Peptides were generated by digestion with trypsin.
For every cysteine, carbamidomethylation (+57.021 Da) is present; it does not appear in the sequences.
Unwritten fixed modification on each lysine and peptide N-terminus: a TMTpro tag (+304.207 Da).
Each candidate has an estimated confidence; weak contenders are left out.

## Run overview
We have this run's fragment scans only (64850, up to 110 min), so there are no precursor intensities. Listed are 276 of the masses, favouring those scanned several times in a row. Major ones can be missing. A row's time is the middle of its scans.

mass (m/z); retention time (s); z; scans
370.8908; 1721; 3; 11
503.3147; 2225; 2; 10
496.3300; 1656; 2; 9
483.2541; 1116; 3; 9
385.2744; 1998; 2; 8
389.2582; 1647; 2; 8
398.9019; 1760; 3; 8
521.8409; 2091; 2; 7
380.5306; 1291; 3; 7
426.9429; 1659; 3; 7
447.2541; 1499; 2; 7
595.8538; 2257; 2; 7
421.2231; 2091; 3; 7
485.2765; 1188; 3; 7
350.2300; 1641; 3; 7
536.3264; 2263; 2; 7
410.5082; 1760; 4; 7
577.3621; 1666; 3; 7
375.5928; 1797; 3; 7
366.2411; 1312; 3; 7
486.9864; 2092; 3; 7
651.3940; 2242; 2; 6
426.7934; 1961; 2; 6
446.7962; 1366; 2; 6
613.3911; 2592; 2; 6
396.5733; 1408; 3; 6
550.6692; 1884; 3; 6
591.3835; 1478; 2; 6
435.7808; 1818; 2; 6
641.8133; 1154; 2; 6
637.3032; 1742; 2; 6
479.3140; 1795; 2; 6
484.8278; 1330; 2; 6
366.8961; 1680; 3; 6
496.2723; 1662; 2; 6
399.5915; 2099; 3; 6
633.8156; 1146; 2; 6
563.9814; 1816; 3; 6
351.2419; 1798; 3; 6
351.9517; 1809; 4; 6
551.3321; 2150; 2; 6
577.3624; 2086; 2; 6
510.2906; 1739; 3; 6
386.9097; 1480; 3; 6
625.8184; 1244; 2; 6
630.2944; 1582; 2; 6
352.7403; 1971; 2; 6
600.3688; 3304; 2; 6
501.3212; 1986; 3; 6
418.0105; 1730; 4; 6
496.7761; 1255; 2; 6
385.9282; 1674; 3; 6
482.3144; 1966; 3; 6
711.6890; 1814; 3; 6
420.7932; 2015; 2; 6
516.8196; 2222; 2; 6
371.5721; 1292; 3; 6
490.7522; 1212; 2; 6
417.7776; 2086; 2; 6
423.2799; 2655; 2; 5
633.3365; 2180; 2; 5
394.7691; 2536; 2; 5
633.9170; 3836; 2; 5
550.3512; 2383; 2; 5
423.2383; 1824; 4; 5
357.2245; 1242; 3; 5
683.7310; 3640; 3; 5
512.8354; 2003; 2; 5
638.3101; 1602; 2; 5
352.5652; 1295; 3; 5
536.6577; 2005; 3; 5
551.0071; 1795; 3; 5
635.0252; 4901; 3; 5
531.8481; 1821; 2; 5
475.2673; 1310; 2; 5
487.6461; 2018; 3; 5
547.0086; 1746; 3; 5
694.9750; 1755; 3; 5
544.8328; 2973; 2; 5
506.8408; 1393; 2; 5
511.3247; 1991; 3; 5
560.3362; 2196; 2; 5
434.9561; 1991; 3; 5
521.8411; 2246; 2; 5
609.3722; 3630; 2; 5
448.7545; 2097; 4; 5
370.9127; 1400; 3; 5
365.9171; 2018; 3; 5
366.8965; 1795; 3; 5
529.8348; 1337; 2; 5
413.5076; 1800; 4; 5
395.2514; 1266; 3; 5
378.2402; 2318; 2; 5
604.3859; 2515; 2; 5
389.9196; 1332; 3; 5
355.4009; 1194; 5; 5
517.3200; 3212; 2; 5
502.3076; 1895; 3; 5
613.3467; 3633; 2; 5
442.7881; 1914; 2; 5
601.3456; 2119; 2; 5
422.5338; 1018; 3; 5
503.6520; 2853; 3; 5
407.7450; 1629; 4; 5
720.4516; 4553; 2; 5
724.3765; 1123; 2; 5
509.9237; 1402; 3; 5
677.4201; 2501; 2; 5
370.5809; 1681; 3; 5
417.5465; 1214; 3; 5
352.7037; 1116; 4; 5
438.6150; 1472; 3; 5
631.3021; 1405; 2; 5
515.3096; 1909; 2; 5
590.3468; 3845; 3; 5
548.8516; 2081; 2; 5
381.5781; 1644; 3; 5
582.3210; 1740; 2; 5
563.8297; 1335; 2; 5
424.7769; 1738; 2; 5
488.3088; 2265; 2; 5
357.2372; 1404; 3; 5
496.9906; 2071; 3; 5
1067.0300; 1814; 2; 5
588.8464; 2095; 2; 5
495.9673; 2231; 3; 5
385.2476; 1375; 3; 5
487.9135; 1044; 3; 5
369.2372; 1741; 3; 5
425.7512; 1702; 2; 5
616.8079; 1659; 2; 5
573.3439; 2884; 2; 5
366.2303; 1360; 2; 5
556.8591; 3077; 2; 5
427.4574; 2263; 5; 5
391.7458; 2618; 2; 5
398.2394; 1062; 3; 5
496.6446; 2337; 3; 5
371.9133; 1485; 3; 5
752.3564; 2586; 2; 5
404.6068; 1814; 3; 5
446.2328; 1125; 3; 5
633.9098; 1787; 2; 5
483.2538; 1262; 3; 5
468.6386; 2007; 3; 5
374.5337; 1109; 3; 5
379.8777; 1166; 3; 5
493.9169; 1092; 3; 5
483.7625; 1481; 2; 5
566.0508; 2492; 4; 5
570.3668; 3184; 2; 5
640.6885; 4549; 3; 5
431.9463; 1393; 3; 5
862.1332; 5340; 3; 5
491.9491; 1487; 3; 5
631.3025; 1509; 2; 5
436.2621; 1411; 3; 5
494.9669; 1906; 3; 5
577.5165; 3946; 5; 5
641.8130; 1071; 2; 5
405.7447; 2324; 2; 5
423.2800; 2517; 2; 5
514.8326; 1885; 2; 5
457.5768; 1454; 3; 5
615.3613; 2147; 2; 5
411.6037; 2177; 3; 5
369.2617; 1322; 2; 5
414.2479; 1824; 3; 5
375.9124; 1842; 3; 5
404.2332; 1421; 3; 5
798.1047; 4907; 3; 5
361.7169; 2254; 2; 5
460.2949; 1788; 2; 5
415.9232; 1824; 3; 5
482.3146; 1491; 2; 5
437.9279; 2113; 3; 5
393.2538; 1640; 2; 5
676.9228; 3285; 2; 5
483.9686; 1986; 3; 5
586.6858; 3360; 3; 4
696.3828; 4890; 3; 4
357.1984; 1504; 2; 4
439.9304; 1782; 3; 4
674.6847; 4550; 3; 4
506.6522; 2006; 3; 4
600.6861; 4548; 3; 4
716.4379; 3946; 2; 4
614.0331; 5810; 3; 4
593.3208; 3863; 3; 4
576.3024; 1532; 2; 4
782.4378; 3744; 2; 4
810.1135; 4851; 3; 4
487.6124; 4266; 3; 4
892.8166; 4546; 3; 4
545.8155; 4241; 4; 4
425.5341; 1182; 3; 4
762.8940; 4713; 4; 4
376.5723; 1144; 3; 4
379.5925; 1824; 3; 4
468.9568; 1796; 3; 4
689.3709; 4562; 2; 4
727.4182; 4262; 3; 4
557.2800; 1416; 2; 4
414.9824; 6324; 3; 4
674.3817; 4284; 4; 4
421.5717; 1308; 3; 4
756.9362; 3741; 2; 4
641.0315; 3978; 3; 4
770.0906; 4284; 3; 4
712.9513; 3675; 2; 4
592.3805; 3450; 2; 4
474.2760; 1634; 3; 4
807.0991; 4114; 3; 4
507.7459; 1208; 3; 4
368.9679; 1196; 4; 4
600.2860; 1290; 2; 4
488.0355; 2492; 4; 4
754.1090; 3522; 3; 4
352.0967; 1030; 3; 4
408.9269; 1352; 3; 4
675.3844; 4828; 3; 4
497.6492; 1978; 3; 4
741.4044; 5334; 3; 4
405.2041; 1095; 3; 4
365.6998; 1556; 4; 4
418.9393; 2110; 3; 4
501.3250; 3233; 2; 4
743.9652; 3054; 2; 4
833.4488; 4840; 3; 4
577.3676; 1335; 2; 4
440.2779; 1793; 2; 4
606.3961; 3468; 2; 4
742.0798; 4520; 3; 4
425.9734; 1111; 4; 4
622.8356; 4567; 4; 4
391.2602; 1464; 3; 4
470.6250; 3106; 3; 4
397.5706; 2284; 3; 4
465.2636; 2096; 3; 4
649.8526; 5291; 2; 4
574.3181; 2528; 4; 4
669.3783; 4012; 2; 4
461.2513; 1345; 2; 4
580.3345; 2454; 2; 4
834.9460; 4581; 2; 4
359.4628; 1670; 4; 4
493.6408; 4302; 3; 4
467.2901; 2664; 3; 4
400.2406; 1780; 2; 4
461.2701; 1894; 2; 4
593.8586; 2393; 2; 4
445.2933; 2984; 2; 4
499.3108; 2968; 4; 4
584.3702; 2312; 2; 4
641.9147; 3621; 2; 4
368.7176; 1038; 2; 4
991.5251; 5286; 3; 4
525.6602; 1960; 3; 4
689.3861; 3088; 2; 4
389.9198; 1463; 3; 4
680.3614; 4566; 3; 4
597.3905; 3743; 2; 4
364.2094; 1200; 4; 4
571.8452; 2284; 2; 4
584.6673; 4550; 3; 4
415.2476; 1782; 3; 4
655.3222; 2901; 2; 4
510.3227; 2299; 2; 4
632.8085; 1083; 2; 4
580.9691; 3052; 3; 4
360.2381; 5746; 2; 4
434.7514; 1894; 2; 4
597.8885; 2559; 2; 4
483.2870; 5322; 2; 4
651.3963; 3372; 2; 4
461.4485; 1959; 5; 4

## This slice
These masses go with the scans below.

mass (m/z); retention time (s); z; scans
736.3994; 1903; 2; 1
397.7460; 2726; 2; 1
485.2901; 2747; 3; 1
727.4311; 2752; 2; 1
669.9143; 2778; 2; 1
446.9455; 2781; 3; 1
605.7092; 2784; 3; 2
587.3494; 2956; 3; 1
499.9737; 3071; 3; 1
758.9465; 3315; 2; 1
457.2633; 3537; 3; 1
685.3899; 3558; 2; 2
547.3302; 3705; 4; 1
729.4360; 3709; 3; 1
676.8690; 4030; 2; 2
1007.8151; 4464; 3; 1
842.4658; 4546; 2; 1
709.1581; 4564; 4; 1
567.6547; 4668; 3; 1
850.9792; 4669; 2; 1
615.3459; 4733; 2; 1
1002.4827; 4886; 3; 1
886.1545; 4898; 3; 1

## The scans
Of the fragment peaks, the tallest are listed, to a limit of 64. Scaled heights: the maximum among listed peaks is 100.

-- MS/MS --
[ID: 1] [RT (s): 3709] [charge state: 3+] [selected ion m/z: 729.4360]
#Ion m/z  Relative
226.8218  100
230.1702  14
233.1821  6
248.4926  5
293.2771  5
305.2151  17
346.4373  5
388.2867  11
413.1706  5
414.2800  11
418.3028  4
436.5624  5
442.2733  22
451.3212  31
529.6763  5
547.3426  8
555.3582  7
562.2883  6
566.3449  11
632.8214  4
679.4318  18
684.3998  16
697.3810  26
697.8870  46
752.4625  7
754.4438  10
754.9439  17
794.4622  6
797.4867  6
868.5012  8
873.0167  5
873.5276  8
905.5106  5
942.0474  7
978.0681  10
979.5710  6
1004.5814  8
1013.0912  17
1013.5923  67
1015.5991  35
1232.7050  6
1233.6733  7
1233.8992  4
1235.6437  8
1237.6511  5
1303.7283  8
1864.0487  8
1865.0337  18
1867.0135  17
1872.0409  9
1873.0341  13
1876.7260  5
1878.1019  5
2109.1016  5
Fragment matches:
305.2151: whole tag
414.2800: a1
442.2733: b1
451.3212: y1
555.3582: b2
566.3449: y2
679.4318: y3
684.3998: b3
754.4438: b7^2
794.4622: y4
797.4867: b4
868.5012: b9^2
873.0167: y9^2
Best match: HLELYKDIDK
Estimated confidence: firm, 99%
Alternative assignments: n/a

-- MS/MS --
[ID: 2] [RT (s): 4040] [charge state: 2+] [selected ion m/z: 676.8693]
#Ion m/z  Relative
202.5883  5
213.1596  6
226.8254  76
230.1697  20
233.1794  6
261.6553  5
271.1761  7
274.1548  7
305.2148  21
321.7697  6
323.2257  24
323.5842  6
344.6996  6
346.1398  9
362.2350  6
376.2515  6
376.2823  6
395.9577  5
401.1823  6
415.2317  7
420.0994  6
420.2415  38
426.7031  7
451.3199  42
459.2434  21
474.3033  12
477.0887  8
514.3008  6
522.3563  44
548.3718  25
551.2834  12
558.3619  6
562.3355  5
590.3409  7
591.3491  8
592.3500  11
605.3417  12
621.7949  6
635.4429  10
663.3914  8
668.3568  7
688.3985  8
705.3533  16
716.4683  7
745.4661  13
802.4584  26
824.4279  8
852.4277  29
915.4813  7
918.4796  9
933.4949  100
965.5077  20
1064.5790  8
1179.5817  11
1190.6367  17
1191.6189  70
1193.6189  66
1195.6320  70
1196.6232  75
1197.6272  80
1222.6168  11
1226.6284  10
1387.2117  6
Fragment matches:
305.2148: whole tag
415.2317: internal-PGFI
420.2415: b1
514.3008: internal-PGFIV
551.2834: b2
668.3568: precursor-17^2
705.3533: b4
802.4584: y7
824.4279: a5
852.4277: b5
933.4949: y8
965.5077: b6
1064.5790: b7
Best match: DMPGFIVNR
Estimated confidence: firm, 99%
Alternative assignments: n/a

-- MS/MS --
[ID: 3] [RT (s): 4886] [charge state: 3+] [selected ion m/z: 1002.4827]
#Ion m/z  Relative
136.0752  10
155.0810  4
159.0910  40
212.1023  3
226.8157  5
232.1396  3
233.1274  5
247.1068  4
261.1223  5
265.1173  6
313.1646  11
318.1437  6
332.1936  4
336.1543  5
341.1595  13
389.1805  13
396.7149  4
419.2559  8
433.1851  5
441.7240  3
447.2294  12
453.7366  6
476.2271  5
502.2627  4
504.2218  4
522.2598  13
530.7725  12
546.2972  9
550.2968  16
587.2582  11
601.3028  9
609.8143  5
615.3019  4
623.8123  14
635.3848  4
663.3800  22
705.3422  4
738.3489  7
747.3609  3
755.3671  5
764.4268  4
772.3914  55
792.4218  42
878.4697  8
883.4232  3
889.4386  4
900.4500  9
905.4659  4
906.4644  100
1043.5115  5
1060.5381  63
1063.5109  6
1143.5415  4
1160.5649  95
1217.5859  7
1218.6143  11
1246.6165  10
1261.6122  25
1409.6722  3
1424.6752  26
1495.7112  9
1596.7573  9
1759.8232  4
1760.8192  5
Fragment matches:
136.0752: imm. Y
155.0810: internal-PG
159.0910: imm. W
212.1023: internal-NP
232.1396: y2
233.1274: internal-PY-28
247.1068: internal-YT-18
261.1223: internal-PY
265.1173: internal-YT
318.1437: internal-YTA-18
336.1543: internal-YTA
341.1595: internal-PGW
389.1805: internal-PYQ
419.2559: b1
441.7240: y8-18^2
447.2294: y4
504.2218: internal-PGWY
546.2972: y5
550.2968: b2
635.3848: a3
663.3800: b3
755.3671: y7-17
764.4268: a4
772.3914: y7
792.4218: b4
878.4697: a5
883.4232: y8-17
889.4386: b5-17
900.4500: y8
906.4644: b5
1043.5115: b7-17
1060.5381: b7
1063.5109: y9
1143.5415: y10-17
1160.5649: y10
1218.6143: a8
1246.6165: b8
1261.6122: y11
1409.6722: b9
1424.6752: y12
1495.7112: y13
1596.7573: y14
1759.8232: y15
1760.8192: y15 M+1
Best match: NMLENPGWYTAYTPYQPEVSQGR
Estimated confidence: firm, 99%
Alternative assignments: n/a

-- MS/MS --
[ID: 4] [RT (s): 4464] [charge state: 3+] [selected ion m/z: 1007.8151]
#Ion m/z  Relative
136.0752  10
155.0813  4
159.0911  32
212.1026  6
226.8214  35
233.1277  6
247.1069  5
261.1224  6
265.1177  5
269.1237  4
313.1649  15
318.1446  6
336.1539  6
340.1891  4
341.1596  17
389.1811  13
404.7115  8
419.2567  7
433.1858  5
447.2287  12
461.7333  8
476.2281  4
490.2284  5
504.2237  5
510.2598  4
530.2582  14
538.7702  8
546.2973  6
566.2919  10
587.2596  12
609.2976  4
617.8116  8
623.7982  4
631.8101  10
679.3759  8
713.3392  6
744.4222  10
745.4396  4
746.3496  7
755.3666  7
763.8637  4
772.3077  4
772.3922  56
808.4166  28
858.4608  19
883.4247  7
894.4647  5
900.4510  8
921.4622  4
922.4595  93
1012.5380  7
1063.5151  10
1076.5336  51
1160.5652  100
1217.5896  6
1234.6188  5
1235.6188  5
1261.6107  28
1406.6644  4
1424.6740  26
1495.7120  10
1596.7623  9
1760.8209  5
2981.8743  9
Against scan 3, this peptide measures about 16.00 Da heavier. The peaks in common include scan 3's y7, y8, y9, y10, y11, y12, y13 and y14. Shifted by that mass: that scan's b2 to 566.2919, b3 to 679.3759, b4 to 808.4166, b5 to 922.4595, b7 to 1076.5336.
Fragment matches:
136.0752: imm. Y
155.0813: internal-PG
159.0911: imm. W
212.1026: internal-NP
233.1277: internal-PY-28
247.1069: internal-YT-18
261.1224: internal-PY
265.1177: internal-YT
269.1237: internal-NPG
318.1446: internal-YTA-18
336.1539: internal-YTA
341.1596: internal-PGW
389.1811: internal-PYQ
419.2567: b1
447.2287: y4
490.2284: internal-TPYQ
504.2237: internal-PGWY
546.2973: y5
566.2919: b2
679.3759: b3
744.4222: b4-64
755.3666: y7-17
772.3922: y7
808.4166: b4
858.4608: b5-64
883.4247: y8-17
894.4647: a5
900.4510: y8
922.4595: b5
1012.5380: b7-64
1063.5151: y9
1076.5336: b7
1160.5652: y10
1261.6107: y11
1406.6644: y12-18
1424.6740: y12
1495.7120: y13
1596.7623: y14
1760.8209: b12
Best match: NM[+15.9949]LENPGWYTAYTPYQPEVSQGR
Estimated confidence: firm, 99%
Alternative assignments: n/a

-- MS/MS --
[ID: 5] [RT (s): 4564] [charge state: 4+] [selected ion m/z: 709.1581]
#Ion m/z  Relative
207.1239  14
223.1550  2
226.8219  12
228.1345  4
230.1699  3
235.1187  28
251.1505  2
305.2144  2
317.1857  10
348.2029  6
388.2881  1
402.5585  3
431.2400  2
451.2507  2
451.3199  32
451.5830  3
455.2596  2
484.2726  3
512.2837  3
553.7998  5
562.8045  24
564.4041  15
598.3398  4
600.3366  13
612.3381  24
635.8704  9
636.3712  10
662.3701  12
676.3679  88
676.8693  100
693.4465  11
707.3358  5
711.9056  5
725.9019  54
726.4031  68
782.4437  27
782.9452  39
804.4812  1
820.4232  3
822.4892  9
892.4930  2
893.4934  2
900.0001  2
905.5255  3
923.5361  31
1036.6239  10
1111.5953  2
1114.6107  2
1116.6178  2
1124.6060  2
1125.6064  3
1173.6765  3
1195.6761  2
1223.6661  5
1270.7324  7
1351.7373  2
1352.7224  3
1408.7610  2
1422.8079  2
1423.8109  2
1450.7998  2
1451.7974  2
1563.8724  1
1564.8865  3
Fragment matches:
207.1239: internal-PH-28
223.1550: internal-HI-28
228.1345: internal-VQ
235.1187: internal-PH
251.1505: internal-HI
305.2144: whole tag
317.1857: b3^2
348.2029: internal-IPH
451.3199: y1
455.2596: b5^2
512.2837: b7^2
553.7998: b8-18^2
562.8045: b8^2
564.4041: y2
612.3381: b9^2
635.8704: y8^2
636.3712: y8^2 M+1
676.3679: b10^2
676.8693: b10^2 M+1
693.4465: y3
707.3358: internal-PHITEE
725.9019: b11^2
726.4031: b11^2 M+1
782.4437: b12^2
782.9452: b12^2 M+1
804.4812: y4-18
822.4892: y4
892.4930: b5-17
893.4934: b5-17 M+1
905.5255: y5-18
923.5361: y5
1036.6239: y6
1124.6060: b8
1125.6064: b8 M+1
1173.6765: y7
1195.6761: a9
1223.6661: b9
1270.7324: y8
1351.7373: b10
1422.8079: a11
1423.8109: a11 M+1
1450.7998: b11
1451.7974: b11 M+1
1563.8724: b12
Best match: RGDYLGGTVQVIPHITEEIK
Estimated confidence: firm, 99%
Alternative assignments: n/a

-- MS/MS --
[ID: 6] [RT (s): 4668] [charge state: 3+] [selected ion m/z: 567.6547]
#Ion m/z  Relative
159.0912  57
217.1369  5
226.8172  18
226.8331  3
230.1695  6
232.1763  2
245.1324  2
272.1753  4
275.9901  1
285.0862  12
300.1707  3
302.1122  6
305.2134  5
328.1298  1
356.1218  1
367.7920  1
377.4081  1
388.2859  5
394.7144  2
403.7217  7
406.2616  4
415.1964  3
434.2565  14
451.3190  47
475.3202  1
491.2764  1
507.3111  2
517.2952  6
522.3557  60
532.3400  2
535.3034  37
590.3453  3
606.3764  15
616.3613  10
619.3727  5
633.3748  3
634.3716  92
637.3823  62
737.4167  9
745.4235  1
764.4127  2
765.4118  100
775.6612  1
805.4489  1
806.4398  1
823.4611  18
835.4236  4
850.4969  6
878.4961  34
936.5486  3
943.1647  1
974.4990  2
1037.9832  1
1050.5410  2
Fragment matches:
159.0912: imm. W
217.1369: internal-ML-28
245.1324: internal-ML
272.1753: internal-LW-28
300.1707: internal-LW
302.1122: internal-WD
305.2134: whole tag
403.7217: y4-17^2
406.2616: a1
415.1964: internal-LWD
434.2565: b1
451.3190: y1
507.3111: a2
517.2952: b2-18
522.3557: y2
535.3034: b2
606.3764: a3
616.3613: b3-18
619.3727: y3-18
634.3716: b3
637.3823: y3
737.4167: a4
765.4118: b4
805.4489: y4-18
806.4398: y4-17
823.4611: y4
850.4969: a5
878.4961: b5
936.5486: y5
Best match: ETVMLWDAK
Estimated confidence: firm, 99%
Alternative assignments: n/a

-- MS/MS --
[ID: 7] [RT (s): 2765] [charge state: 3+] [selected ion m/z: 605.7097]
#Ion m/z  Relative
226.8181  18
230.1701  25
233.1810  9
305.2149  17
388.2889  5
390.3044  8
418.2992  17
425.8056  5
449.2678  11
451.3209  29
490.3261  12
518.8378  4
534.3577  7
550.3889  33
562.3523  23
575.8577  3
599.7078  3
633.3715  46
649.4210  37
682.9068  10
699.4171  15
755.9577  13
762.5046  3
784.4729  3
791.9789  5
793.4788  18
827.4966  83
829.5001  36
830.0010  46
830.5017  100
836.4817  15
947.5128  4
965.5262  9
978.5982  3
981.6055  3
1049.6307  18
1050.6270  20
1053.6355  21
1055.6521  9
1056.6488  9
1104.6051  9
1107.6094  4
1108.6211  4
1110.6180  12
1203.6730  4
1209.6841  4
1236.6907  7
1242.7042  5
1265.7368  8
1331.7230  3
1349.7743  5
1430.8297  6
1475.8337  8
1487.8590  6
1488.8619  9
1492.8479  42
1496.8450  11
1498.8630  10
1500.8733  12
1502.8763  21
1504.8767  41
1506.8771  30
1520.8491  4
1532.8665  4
Fragment matches:
305.2149: whole tag
390.3044: a1
418.2992: b1
425.8056: b2^2
451.3209: y1
490.3261: b3^2
518.8378: b4^2
550.3889: y2
575.8577: b5^2
599.7078: precursor-18^3
633.3715: b6^2
682.9068: b7^2
699.4171: y7^2
836.4817: y5
947.5128: y6-18
965.5262: y6
1265.7368: b6
Best match: IKEGNDVK
Estimated confidence: firm, 99%
Alternative assignments: n/a

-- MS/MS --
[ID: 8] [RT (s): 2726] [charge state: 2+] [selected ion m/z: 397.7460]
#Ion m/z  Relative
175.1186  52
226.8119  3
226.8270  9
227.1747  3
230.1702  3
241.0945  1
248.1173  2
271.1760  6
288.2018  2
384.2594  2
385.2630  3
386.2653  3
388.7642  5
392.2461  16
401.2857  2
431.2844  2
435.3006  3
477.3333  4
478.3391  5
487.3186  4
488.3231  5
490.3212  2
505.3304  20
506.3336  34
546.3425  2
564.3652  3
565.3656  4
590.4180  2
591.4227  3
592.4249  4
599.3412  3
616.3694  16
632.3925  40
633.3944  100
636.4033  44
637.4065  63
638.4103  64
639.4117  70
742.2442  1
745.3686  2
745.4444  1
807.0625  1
Fragment matches: none made
Best match: none found

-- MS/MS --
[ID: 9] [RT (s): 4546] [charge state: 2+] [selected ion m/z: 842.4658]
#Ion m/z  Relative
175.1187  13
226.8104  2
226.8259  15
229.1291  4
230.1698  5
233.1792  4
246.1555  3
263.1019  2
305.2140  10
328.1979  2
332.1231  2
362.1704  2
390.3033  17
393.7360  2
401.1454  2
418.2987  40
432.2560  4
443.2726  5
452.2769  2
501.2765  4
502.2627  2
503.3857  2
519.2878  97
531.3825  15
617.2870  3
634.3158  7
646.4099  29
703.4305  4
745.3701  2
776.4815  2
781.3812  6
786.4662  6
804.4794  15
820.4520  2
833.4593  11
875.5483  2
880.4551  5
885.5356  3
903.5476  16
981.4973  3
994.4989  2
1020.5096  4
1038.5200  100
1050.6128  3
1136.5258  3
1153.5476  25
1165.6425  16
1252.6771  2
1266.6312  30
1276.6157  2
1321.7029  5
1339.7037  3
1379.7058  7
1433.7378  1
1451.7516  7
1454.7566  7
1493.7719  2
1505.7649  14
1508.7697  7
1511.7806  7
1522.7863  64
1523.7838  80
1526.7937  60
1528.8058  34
Fragment matches:
175.1187: y1
229.1291: y2-17
246.1555: y2
263.1019: internal-FD
305.2140: whole tag
328.1979: y3-17
362.1704: internal-VFD
390.3033: a1
418.2987: b1
432.2560: y4
501.2765: y5-18
502.2627: y5-17
503.3857: a2
519.2878: y5
531.3825: b2
617.2870: y6-17
634.3158: y6
646.4099: b3
703.4305: b4
776.4815: a5
781.3812: y7
786.4662: b5-18
804.4794: b5
833.4593: precursor-18^2
875.5483: a6
880.4551: y8
885.5356: b6-18
903.5476: b6
981.4973: y9
1020.5096: y10-18
1038.5200: y10
1050.6128: b7
1136.5258: y11-17
1153.5476: y11
1165.6425: b8
1252.6771: b9
1266.6312: y12
1321.7029: b10-18
1339.7037: b10
Best match: LIDGTVFDSSVAR
Estimated confidence: firm, 99%
Alternative assignments: n/a

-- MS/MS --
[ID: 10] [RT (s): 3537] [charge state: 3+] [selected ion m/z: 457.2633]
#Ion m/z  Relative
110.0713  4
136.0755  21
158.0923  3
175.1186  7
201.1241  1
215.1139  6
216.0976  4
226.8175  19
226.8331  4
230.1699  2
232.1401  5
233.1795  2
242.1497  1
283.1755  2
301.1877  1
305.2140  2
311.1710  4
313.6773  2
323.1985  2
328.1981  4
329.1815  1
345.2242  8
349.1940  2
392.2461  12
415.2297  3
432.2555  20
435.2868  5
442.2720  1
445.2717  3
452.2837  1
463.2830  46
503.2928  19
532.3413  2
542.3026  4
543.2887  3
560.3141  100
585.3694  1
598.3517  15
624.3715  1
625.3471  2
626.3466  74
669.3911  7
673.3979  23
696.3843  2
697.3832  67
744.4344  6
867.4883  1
Fragment matches:
136.0755: imm. Y
158.0923: y1-17
175.1186: y1
201.1241: internal-SL
215.1139: y2-17
216.0976: internal-GAS
232.1401: y2
242.1497: internal-ALG
305.2140: whole tag
328.1981: y3-17
329.1815: internal-LGAS
345.2242: y3
392.2461: b1
415.2297: y4-17
432.2555: y4
435.2868: a2
445.2717: b2-18
463.2830: b2
503.2928: y5
542.3026: y6-18
543.2887: y6-17
560.3141: y6
598.3517: a3
626.3466: b3
669.3911: a4
673.3979: y7
697.3832: b4
744.4344: y8
867.4883: b6
Best match: SAYALGASLGR
Estimated confidence: firm, 99%
Alternative assignments: n/a

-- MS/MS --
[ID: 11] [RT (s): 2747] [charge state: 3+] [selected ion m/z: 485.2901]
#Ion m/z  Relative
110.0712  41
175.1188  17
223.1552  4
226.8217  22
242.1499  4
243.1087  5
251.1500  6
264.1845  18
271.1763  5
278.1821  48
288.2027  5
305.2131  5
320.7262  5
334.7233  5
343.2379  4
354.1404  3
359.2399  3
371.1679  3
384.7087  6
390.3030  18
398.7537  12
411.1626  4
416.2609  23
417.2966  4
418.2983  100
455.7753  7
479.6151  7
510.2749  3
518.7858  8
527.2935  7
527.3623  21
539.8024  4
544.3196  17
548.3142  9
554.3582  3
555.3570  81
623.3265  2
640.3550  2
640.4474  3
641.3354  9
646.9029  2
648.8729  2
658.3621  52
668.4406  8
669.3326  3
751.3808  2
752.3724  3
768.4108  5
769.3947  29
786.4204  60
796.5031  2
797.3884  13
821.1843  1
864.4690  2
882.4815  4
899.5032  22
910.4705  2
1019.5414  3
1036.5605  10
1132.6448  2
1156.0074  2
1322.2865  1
Fragment matches:
110.0712: imm. H
175.1188: y1
223.1552: internal-HI-28
242.1499: internal-IQ
243.1087: internal-QN
251.1500: internal-HI
271.1763: y2-17
278.1821: b2^2
288.2027: y2
305.2131: whole tag
334.7233: b3^2
359.2399: y3
371.1679: internal-QNQ
390.3030: a1
398.7537: b4^2
416.2609: y4
418.2983: b1
455.7753: b5^2
479.6151: precursor-17^3
510.2749: y9-17^2
518.7858: y9^2
527.2935: y5-17
527.3623: a2
539.8024: b7-17^2
544.3196: y5
548.3142: b7^2
555.3570: b2
640.4474: a3
641.3354: y6-17
658.3621: y6
668.4406: b3
769.3947: y7-17
786.4204: y7
796.5031: b4
882.4815: y8-17
899.5032: y8
1019.5414: y9-17
1036.5605: y9
Best match: LHIQNQGALR
Estimated confidence: firm, 99%
Alternative assignments: n/a

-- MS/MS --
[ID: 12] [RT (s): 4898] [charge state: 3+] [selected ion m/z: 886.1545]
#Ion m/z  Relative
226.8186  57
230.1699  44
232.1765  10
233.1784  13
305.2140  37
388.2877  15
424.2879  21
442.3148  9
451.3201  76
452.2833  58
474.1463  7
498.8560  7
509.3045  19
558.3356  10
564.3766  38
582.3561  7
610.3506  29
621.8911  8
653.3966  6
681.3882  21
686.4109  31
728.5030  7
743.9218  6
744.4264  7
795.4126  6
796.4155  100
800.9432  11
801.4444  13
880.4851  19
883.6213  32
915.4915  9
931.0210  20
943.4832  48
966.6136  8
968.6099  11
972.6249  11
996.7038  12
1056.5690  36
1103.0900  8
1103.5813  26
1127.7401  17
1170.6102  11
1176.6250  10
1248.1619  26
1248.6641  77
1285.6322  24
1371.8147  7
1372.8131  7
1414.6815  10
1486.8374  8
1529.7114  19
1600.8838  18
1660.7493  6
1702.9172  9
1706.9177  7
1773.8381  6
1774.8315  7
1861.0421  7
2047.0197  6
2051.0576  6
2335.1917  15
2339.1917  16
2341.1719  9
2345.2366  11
Fragment matches:
305.2140: whole tag
424.2879: a1
442.3148: y2^2
451.3201: y1
452.2833: b1
474.1463: internal-NDED
498.8560: y3^2
509.3045: b2
564.3766: y4^2
582.3561: a3
610.3506: b3
621.8911: y5^2
653.3966: a4
681.3882: b4
686.4109: y6^2
743.9218: y7^2
744.4264: y7^2 M+1
796.4155: b5
800.9432: y8^2
801.4444: y8^2 M+1
880.4851: precursor-17^3
883.6213: y2
915.4915: a6
931.0210: y10^2
943.4832: b6
996.7038: y3
1056.5690: b7
1103.0900: y14^2
1127.7401: y4
1170.6102: b8
1285.6322: b9
1371.8147: y6
1372.8131: y6 M+1
1414.6815: b10
1486.8374: y7
1529.7114: b11
1600.8838: y8
1660.7493: b12
1773.8381: b13
1774.8315: b13 M+1
1861.0421: y10
Best match: FGTADFINDEDMLKK
Estimated confidence: firm, 99%
Alternative assignments: n/a

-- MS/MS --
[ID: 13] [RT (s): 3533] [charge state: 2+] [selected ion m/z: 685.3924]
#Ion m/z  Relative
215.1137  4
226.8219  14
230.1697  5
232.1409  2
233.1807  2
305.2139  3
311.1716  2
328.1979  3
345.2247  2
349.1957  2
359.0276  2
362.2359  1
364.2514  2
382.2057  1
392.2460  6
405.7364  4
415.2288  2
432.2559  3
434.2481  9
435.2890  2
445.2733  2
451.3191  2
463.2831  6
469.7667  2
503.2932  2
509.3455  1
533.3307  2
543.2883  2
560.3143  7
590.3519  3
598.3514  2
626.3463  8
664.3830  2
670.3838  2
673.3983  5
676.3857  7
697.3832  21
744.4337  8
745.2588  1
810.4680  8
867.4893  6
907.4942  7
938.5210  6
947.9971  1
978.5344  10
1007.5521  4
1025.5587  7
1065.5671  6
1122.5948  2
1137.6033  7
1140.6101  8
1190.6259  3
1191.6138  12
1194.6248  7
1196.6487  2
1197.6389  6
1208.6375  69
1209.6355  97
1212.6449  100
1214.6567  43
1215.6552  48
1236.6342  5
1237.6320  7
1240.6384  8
Same neutral mass as scan 10, at another charge and at about the same time. The peaks in common include scan 10's b6, y2, y3, y4, y5, y6, y7 and y8.
Fragment matches:
215.1137: y2-17
232.1409: y2
305.2139: whole tag
328.1979: y3-17
345.2247: y3
364.2514: a1
392.2460: b1
415.2288: y4-17
432.2559: y4
435.2890: a2
445.2733: b2-18
463.2831: b2
503.2932: y5
543.2883: y6-17
560.3143: y6
598.3514: a3
626.3463: b3
673.3983: y7
676.3857: precursor-18^2
697.3832: b4
744.4337: y8
810.4680: b5
867.4893: b6
907.4942: y9
938.5210: b7
978.5344: y10
1007.5521: b8-18
1025.5587: b8
Best match: SAYALGASLGR
Estimated confidence: firm, 99%
Alternative assignments: n/a

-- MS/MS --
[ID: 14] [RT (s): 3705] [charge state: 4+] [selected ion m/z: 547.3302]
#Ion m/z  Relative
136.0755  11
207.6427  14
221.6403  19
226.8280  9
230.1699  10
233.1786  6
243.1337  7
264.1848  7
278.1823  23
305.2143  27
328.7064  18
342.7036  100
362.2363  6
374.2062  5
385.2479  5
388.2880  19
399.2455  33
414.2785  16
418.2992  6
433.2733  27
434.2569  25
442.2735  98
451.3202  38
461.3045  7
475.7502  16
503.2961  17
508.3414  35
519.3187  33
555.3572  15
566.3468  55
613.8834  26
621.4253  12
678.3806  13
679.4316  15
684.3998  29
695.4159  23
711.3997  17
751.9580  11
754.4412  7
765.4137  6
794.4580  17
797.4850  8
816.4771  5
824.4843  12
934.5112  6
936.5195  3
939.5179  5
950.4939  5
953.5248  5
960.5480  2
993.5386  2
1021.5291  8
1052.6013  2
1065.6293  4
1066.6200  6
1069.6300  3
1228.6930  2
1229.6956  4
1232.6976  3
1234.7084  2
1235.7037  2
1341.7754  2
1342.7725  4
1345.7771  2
Same neutral mass as scan 1, in a different charge state and at about the same time. Shared peaks include that scan's b2, b3, b4, b7^2, y1, y2, y3 and y4.
Fragment matches:
136.0755: imm. Y
221.6403: b1^2
243.1337: internal-LE
278.1823: b2^2
305.2143: whole tag
342.7036: b3^2
399.2455: b4^2
414.2785: a1
442.2735: b1
451.3202: y1
503.2961: b7^3
555.3572: b2
566.3468: y2
613.8834: y5^2
679.4316: y3
684.3998: b3
695.4159: y6^2
711.3997: internal-YKD
751.9580: y7^2
754.4412: b7^2
794.4580: y4
797.4850: b4
816.4771: y8^2
824.4843: internal-LYKD
960.5480: b5
Best match: HLELYKDIDK
Estimated confidence: firm, 99%
Alternative assignments: n/a

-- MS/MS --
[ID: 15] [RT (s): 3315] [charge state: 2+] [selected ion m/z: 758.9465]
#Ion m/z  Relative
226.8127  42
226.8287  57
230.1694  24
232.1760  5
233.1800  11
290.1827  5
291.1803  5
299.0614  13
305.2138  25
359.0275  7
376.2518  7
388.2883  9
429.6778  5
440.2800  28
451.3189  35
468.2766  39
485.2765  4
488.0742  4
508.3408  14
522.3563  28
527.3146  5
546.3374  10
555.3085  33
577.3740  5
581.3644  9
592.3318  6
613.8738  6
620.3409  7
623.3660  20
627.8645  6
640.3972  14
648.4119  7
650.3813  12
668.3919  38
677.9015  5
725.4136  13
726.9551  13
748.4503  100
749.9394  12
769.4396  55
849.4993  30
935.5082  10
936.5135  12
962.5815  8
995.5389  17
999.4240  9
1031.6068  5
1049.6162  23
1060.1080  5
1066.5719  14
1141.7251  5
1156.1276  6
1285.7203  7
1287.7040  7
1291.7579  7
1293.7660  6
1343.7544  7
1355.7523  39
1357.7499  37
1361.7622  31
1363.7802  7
Fragment matches:
305.2138: whole tag
440.2800: a1
451.3189: y1
468.2766: b1
522.3563: y2
527.3146: a2
555.3085: b2
640.3972: a3
650.3813: b3-18
668.3919: b3
748.4503: y4
749.9394: precursor-18^2
769.4396: b4
849.4993: y5
962.5815: y6
995.5389: b6
1031.6068: y7-18
1049.6162: y7
1066.5719: b7
Best match: YSITPEAK
Estimated confidence: firm, 99%
Alternative assignments: n/a

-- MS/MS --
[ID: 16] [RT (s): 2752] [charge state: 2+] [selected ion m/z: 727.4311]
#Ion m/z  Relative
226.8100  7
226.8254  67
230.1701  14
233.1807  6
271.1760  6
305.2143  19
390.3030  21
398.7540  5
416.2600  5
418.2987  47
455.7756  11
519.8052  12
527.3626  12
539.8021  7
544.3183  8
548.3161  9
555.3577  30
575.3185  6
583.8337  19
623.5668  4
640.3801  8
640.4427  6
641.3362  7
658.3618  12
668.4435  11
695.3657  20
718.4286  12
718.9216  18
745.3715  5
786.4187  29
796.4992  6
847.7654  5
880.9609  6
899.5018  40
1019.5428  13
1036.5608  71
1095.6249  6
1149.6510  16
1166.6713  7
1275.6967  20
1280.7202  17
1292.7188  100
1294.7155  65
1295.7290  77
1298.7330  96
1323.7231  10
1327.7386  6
The same neutral mass as scan 11, in a different charge state and at about the same time. Recurring here: scan 11's b5^2, b7^2, y4, y5, y6, y7, y8 and y9.
Fragment matches:
271.1760: y2-17
305.2143: whole tag
390.3030: a1
416.2600: y4
418.2987: b1
455.7756: b5^2
519.8052: b6^2
527.3626: a2
539.8021: b7-17^2
544.3183: y5
548.3161: b7^2
555.3577: b2
575.3185: b8-17^2
583.8337: b8^2
640.3801: b9^2
640.4427: a3
641.3362: y6-17
658.3618: y6
668.4435: b3
718.4286: precursor-18^2
718.9216: precursor-17^2
786.4187: y7
796.4992: b4
899.5018: y8
1019.5428: y9-17
1036.5608: y9
1095.6249: b7
1149.6510: b8-17
1166.6713: b8
Best match: LHIQNQGALR
Estimated confidence: firm, 99%
Alternative assignments: n/a

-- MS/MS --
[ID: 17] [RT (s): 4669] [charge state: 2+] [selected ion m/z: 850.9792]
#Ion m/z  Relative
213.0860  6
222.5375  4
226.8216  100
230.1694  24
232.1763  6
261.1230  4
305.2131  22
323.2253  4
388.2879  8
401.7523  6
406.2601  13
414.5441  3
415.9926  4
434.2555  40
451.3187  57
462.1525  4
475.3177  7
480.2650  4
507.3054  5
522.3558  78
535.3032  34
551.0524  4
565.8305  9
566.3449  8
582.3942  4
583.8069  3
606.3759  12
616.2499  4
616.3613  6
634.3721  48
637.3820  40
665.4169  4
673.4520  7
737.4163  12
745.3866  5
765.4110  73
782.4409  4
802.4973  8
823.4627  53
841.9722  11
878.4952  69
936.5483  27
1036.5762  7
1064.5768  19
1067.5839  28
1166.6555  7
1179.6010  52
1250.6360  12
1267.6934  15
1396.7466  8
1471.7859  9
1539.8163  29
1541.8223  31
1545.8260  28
Same neutral mass as scan 6, at another charge and at about the same time. Recurring here: that scan's b3, b4, b5, y1, y2, y3, y4 and y5.
Fragment matches:
305.2131: whole tag
406.2601: a1
434.2555: b1
451.3187: y1
507.3054: a2
522.3558: y2
535.3032: b2
606.3759: a3
616.3613: b3-18
634.3721: b3
637.3820: y3
737.4163: a4
765.4110: b4
823.4627: y4
841.9722: precursor-18^2
878.4952: b5
936.5483: y5
1036.5762: a6
1064.5768: b6
1067.5839: y6
1166.6555: y7
1179.6010: b7
1250.6360: b8
1267.6934: y8
Best match: ETVMLWDAK
Estimated confidence: firm, 99%
Alternative assignments: n/a

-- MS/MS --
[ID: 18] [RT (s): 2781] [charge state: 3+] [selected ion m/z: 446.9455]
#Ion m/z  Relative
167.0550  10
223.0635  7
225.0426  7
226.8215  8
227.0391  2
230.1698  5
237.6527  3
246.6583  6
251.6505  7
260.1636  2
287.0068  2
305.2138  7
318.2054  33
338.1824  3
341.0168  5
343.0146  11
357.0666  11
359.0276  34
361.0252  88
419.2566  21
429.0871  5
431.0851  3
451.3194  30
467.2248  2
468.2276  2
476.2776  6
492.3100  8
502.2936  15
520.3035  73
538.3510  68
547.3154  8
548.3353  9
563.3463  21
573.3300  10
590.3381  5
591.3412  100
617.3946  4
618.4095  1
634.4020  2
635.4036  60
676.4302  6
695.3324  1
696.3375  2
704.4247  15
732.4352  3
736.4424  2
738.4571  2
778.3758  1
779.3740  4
Fragment matches:
305.2138: whole tag
318.2054: y3^2
419.2566: b1
451.3194: y1
492.3100: a2
502.2936: b2-18
520.3035: b2
538.3510: y2
563.3463: a3
573.3300: b3-18
591.3412: b3
617.3946: y3-18
635.4036: y3
676.4302: a4
704.4247: b4
Best match: NTAIPSK
Estimated confidence: firm, 99%
Alternative assignments: n/a

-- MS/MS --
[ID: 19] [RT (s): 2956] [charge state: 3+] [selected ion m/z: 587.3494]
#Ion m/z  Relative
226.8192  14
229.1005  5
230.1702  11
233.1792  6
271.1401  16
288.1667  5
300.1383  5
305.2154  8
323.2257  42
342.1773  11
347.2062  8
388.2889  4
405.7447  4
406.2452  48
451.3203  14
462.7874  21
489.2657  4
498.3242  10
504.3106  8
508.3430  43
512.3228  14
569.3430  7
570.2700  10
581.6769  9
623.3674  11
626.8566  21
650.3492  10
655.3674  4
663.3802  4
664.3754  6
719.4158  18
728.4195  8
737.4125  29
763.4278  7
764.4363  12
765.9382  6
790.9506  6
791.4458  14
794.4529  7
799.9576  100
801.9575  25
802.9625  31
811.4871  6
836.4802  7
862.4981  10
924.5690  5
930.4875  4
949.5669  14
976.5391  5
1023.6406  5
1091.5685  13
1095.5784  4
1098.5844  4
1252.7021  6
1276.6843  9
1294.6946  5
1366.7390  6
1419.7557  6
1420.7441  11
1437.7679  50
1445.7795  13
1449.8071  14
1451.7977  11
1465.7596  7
Fragment matches:
305.2154: whole tag
451.3203: y1
508.3430: y2
581.6769: precursor-17^3
623.3674: y3
1252.7021: b8
Best match: FVNILM[+15.9949]VDGK
Estimated confidence: fair, 80%
Alternative assignments: another sequence or form - speculative, 20%

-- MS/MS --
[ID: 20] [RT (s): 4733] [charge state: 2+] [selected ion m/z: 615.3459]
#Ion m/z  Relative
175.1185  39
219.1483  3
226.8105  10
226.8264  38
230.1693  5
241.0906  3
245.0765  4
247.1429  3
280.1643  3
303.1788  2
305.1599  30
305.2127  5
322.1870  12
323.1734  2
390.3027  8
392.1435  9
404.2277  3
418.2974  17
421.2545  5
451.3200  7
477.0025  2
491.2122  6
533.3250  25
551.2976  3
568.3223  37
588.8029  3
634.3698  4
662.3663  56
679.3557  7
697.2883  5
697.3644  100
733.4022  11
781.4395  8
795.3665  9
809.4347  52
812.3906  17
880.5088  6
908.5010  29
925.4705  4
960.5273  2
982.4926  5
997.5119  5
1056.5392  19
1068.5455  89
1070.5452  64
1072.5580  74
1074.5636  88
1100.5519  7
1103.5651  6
Fragment matches:
175.1185: y1
219.1483: internal-FV-28
245.0765: internal-DE
247.1429: internal-FV
305.1599: y2-17
305.2127: whole tag
322.1870: y2
390.3027: a1
392.1435: internal-DEF
404.2277: y3-17
418.2974: b1
421.2545: y3
491.2122: internal-DEFV
533.3250: b2
551.2976: y4-17
568.3223: y4
634.3698: a3
662.3663: b3
679.3557: y5-18
697.3644: y5
781.4395: a4
795.3665: y6-17
809.4347: b4
812.3906: y6
880.5088: a5
908.5010: b5
Best match: IDEFVFR
Estimated confidence: fair, 70%
Alternative assignments: LDEFVFR - speculative, 30%

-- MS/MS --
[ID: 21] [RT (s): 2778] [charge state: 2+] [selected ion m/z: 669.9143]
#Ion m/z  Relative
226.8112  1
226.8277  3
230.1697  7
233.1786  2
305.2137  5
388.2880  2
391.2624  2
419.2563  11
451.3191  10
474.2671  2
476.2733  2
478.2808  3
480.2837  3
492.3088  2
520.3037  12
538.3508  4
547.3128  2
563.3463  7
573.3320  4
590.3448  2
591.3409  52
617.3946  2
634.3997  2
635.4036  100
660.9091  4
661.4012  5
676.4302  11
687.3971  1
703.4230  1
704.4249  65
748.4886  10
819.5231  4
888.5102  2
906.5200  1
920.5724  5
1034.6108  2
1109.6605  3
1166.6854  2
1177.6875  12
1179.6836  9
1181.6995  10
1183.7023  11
Same neutral mass as scan 18, in a different charge state and at about the same time. Shared peaks include that scan's b1, b2, b3, b4, y1, y2 and y3.
Fragment matches:
305.2137: whole tag
391.2624: a1
419.2563: b1
451.3191: y1
492.3088: a2
520.3037: b2
538.3508: y2
563.3463: a3
573.3320: b3-18
591.3409: b3
617.3946: y3-18
635.4036: y3
660.9091: precursor-18^2
661.4012: precursor-17^2
676.4302: a4
687.3971: b4-17
704.4249: b4
748.4886: y4
819.5231: y5
888.5102: b6
920.5724: y6
Best match: NTAIPSK
Estimated confidence: firm, 99%
Alternative assignments: n/a

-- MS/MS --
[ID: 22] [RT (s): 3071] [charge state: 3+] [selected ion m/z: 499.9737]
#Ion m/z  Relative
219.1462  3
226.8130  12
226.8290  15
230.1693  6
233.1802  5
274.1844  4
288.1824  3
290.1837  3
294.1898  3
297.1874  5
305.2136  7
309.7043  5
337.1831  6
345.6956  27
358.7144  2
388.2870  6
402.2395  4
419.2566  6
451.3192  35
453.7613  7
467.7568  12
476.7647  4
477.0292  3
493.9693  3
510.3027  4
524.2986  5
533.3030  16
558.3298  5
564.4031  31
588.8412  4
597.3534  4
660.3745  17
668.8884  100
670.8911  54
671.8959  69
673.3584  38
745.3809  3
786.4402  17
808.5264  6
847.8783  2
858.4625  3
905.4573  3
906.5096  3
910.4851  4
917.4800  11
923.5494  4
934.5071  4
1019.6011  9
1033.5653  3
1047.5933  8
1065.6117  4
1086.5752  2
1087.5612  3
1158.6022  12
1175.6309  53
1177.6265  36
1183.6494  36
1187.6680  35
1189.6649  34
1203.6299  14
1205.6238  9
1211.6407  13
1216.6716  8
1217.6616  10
Fragment matches:
288.1824: b2^2
305.2136: whole tag
337.1831: b3-17^2
345.6956: b3^2
402.2395: b4^2
419.2566: b1
451.3192: y1
467.7568: b5^2
493.9693: precursor-18^3
524.2986: b6^2
558.3298: b2-17
564.4031: y2
673.3584: b3-17
786.4402: b4-17
808.5264: y4
906.5096: a5
917.4800: b5-17
923.5494: y5
934.5071: b5
1019.6011: a6
1047.5933: b6
Best match: NRDIMLK
Estimated confidence: firm, 99%
Alternative assignments: n/a

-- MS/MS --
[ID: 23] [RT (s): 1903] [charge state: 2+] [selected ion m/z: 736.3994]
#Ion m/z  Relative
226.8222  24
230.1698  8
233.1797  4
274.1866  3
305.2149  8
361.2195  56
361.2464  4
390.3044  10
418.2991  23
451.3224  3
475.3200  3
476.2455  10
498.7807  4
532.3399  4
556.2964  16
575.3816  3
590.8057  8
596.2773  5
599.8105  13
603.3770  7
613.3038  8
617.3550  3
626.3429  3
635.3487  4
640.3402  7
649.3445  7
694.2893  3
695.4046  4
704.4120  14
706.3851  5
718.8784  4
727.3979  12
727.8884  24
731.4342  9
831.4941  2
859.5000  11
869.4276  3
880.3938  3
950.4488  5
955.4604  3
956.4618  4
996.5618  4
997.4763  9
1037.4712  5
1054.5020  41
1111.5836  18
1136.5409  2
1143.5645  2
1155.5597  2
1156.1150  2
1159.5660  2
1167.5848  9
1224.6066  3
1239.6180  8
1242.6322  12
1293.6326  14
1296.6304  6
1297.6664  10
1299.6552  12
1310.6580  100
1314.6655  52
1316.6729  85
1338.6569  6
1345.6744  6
Fragment matches:
274.1866: y2
305.2149: whole tag
361.2195: y3
390.3044: a1
418.2991: b1
475.3200: b2
476.2455: y4
498.7807: b7^2
532.3399: b3
556.2964: b8^2
575.3816: a4
590.8057: b9-18^2
596.2773: y5-17
599.8105: b9^2
603.3770: b4
613.3038: y5
640.3402: b10-18^2
649.3445: b10^2
727.3979: precursor-18^2
727.8884: precursor-17^2
731.4342: b5
859.5000: b6
869.4276: y7
996.5618: b7
997.4763: y9
1037.4712: y10-17
1054.5020: y10
1111.5836: b8
1297.6664: b10
Best match: LGGAQQHDSVR
Estimated confidence: firm, 99%
Alternative assignments: n/a

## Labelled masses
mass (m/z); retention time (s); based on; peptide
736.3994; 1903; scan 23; LGGAQQHDSVR
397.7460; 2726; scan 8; no label
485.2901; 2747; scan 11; LHIQNQGALR
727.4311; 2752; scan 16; LHIQNQGALR
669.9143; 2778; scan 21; NTAIPSK
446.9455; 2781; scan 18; NTAIPSK
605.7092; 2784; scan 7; IKEGNDVK
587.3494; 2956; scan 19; FVNILM[+15.9949]VDGK (uncertain)
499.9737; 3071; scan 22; NRDIMLK
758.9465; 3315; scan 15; YSITPEAK
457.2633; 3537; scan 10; SAYALGASLGR
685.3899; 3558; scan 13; SAYALGASLGR
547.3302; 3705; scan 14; HLELYKDIDK
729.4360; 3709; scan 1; HLELYKDIDK
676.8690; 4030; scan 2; DMPGFIVNR
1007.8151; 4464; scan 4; NM[+15.9949]LENPGWYTAYTPYQPEVSQGR
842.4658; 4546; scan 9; LIDGTVFDSSVAR
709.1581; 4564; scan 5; RGDYLGGTVQVIPHITEEIK
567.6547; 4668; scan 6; ETVMLWDAK
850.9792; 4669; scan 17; ETVMLWDAK
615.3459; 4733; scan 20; IDEFVFR (I or L uncertain)
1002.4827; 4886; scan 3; NMLENPGWYTAYTPYQPEVSQGR
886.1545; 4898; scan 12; FGTADFINDEDMLKK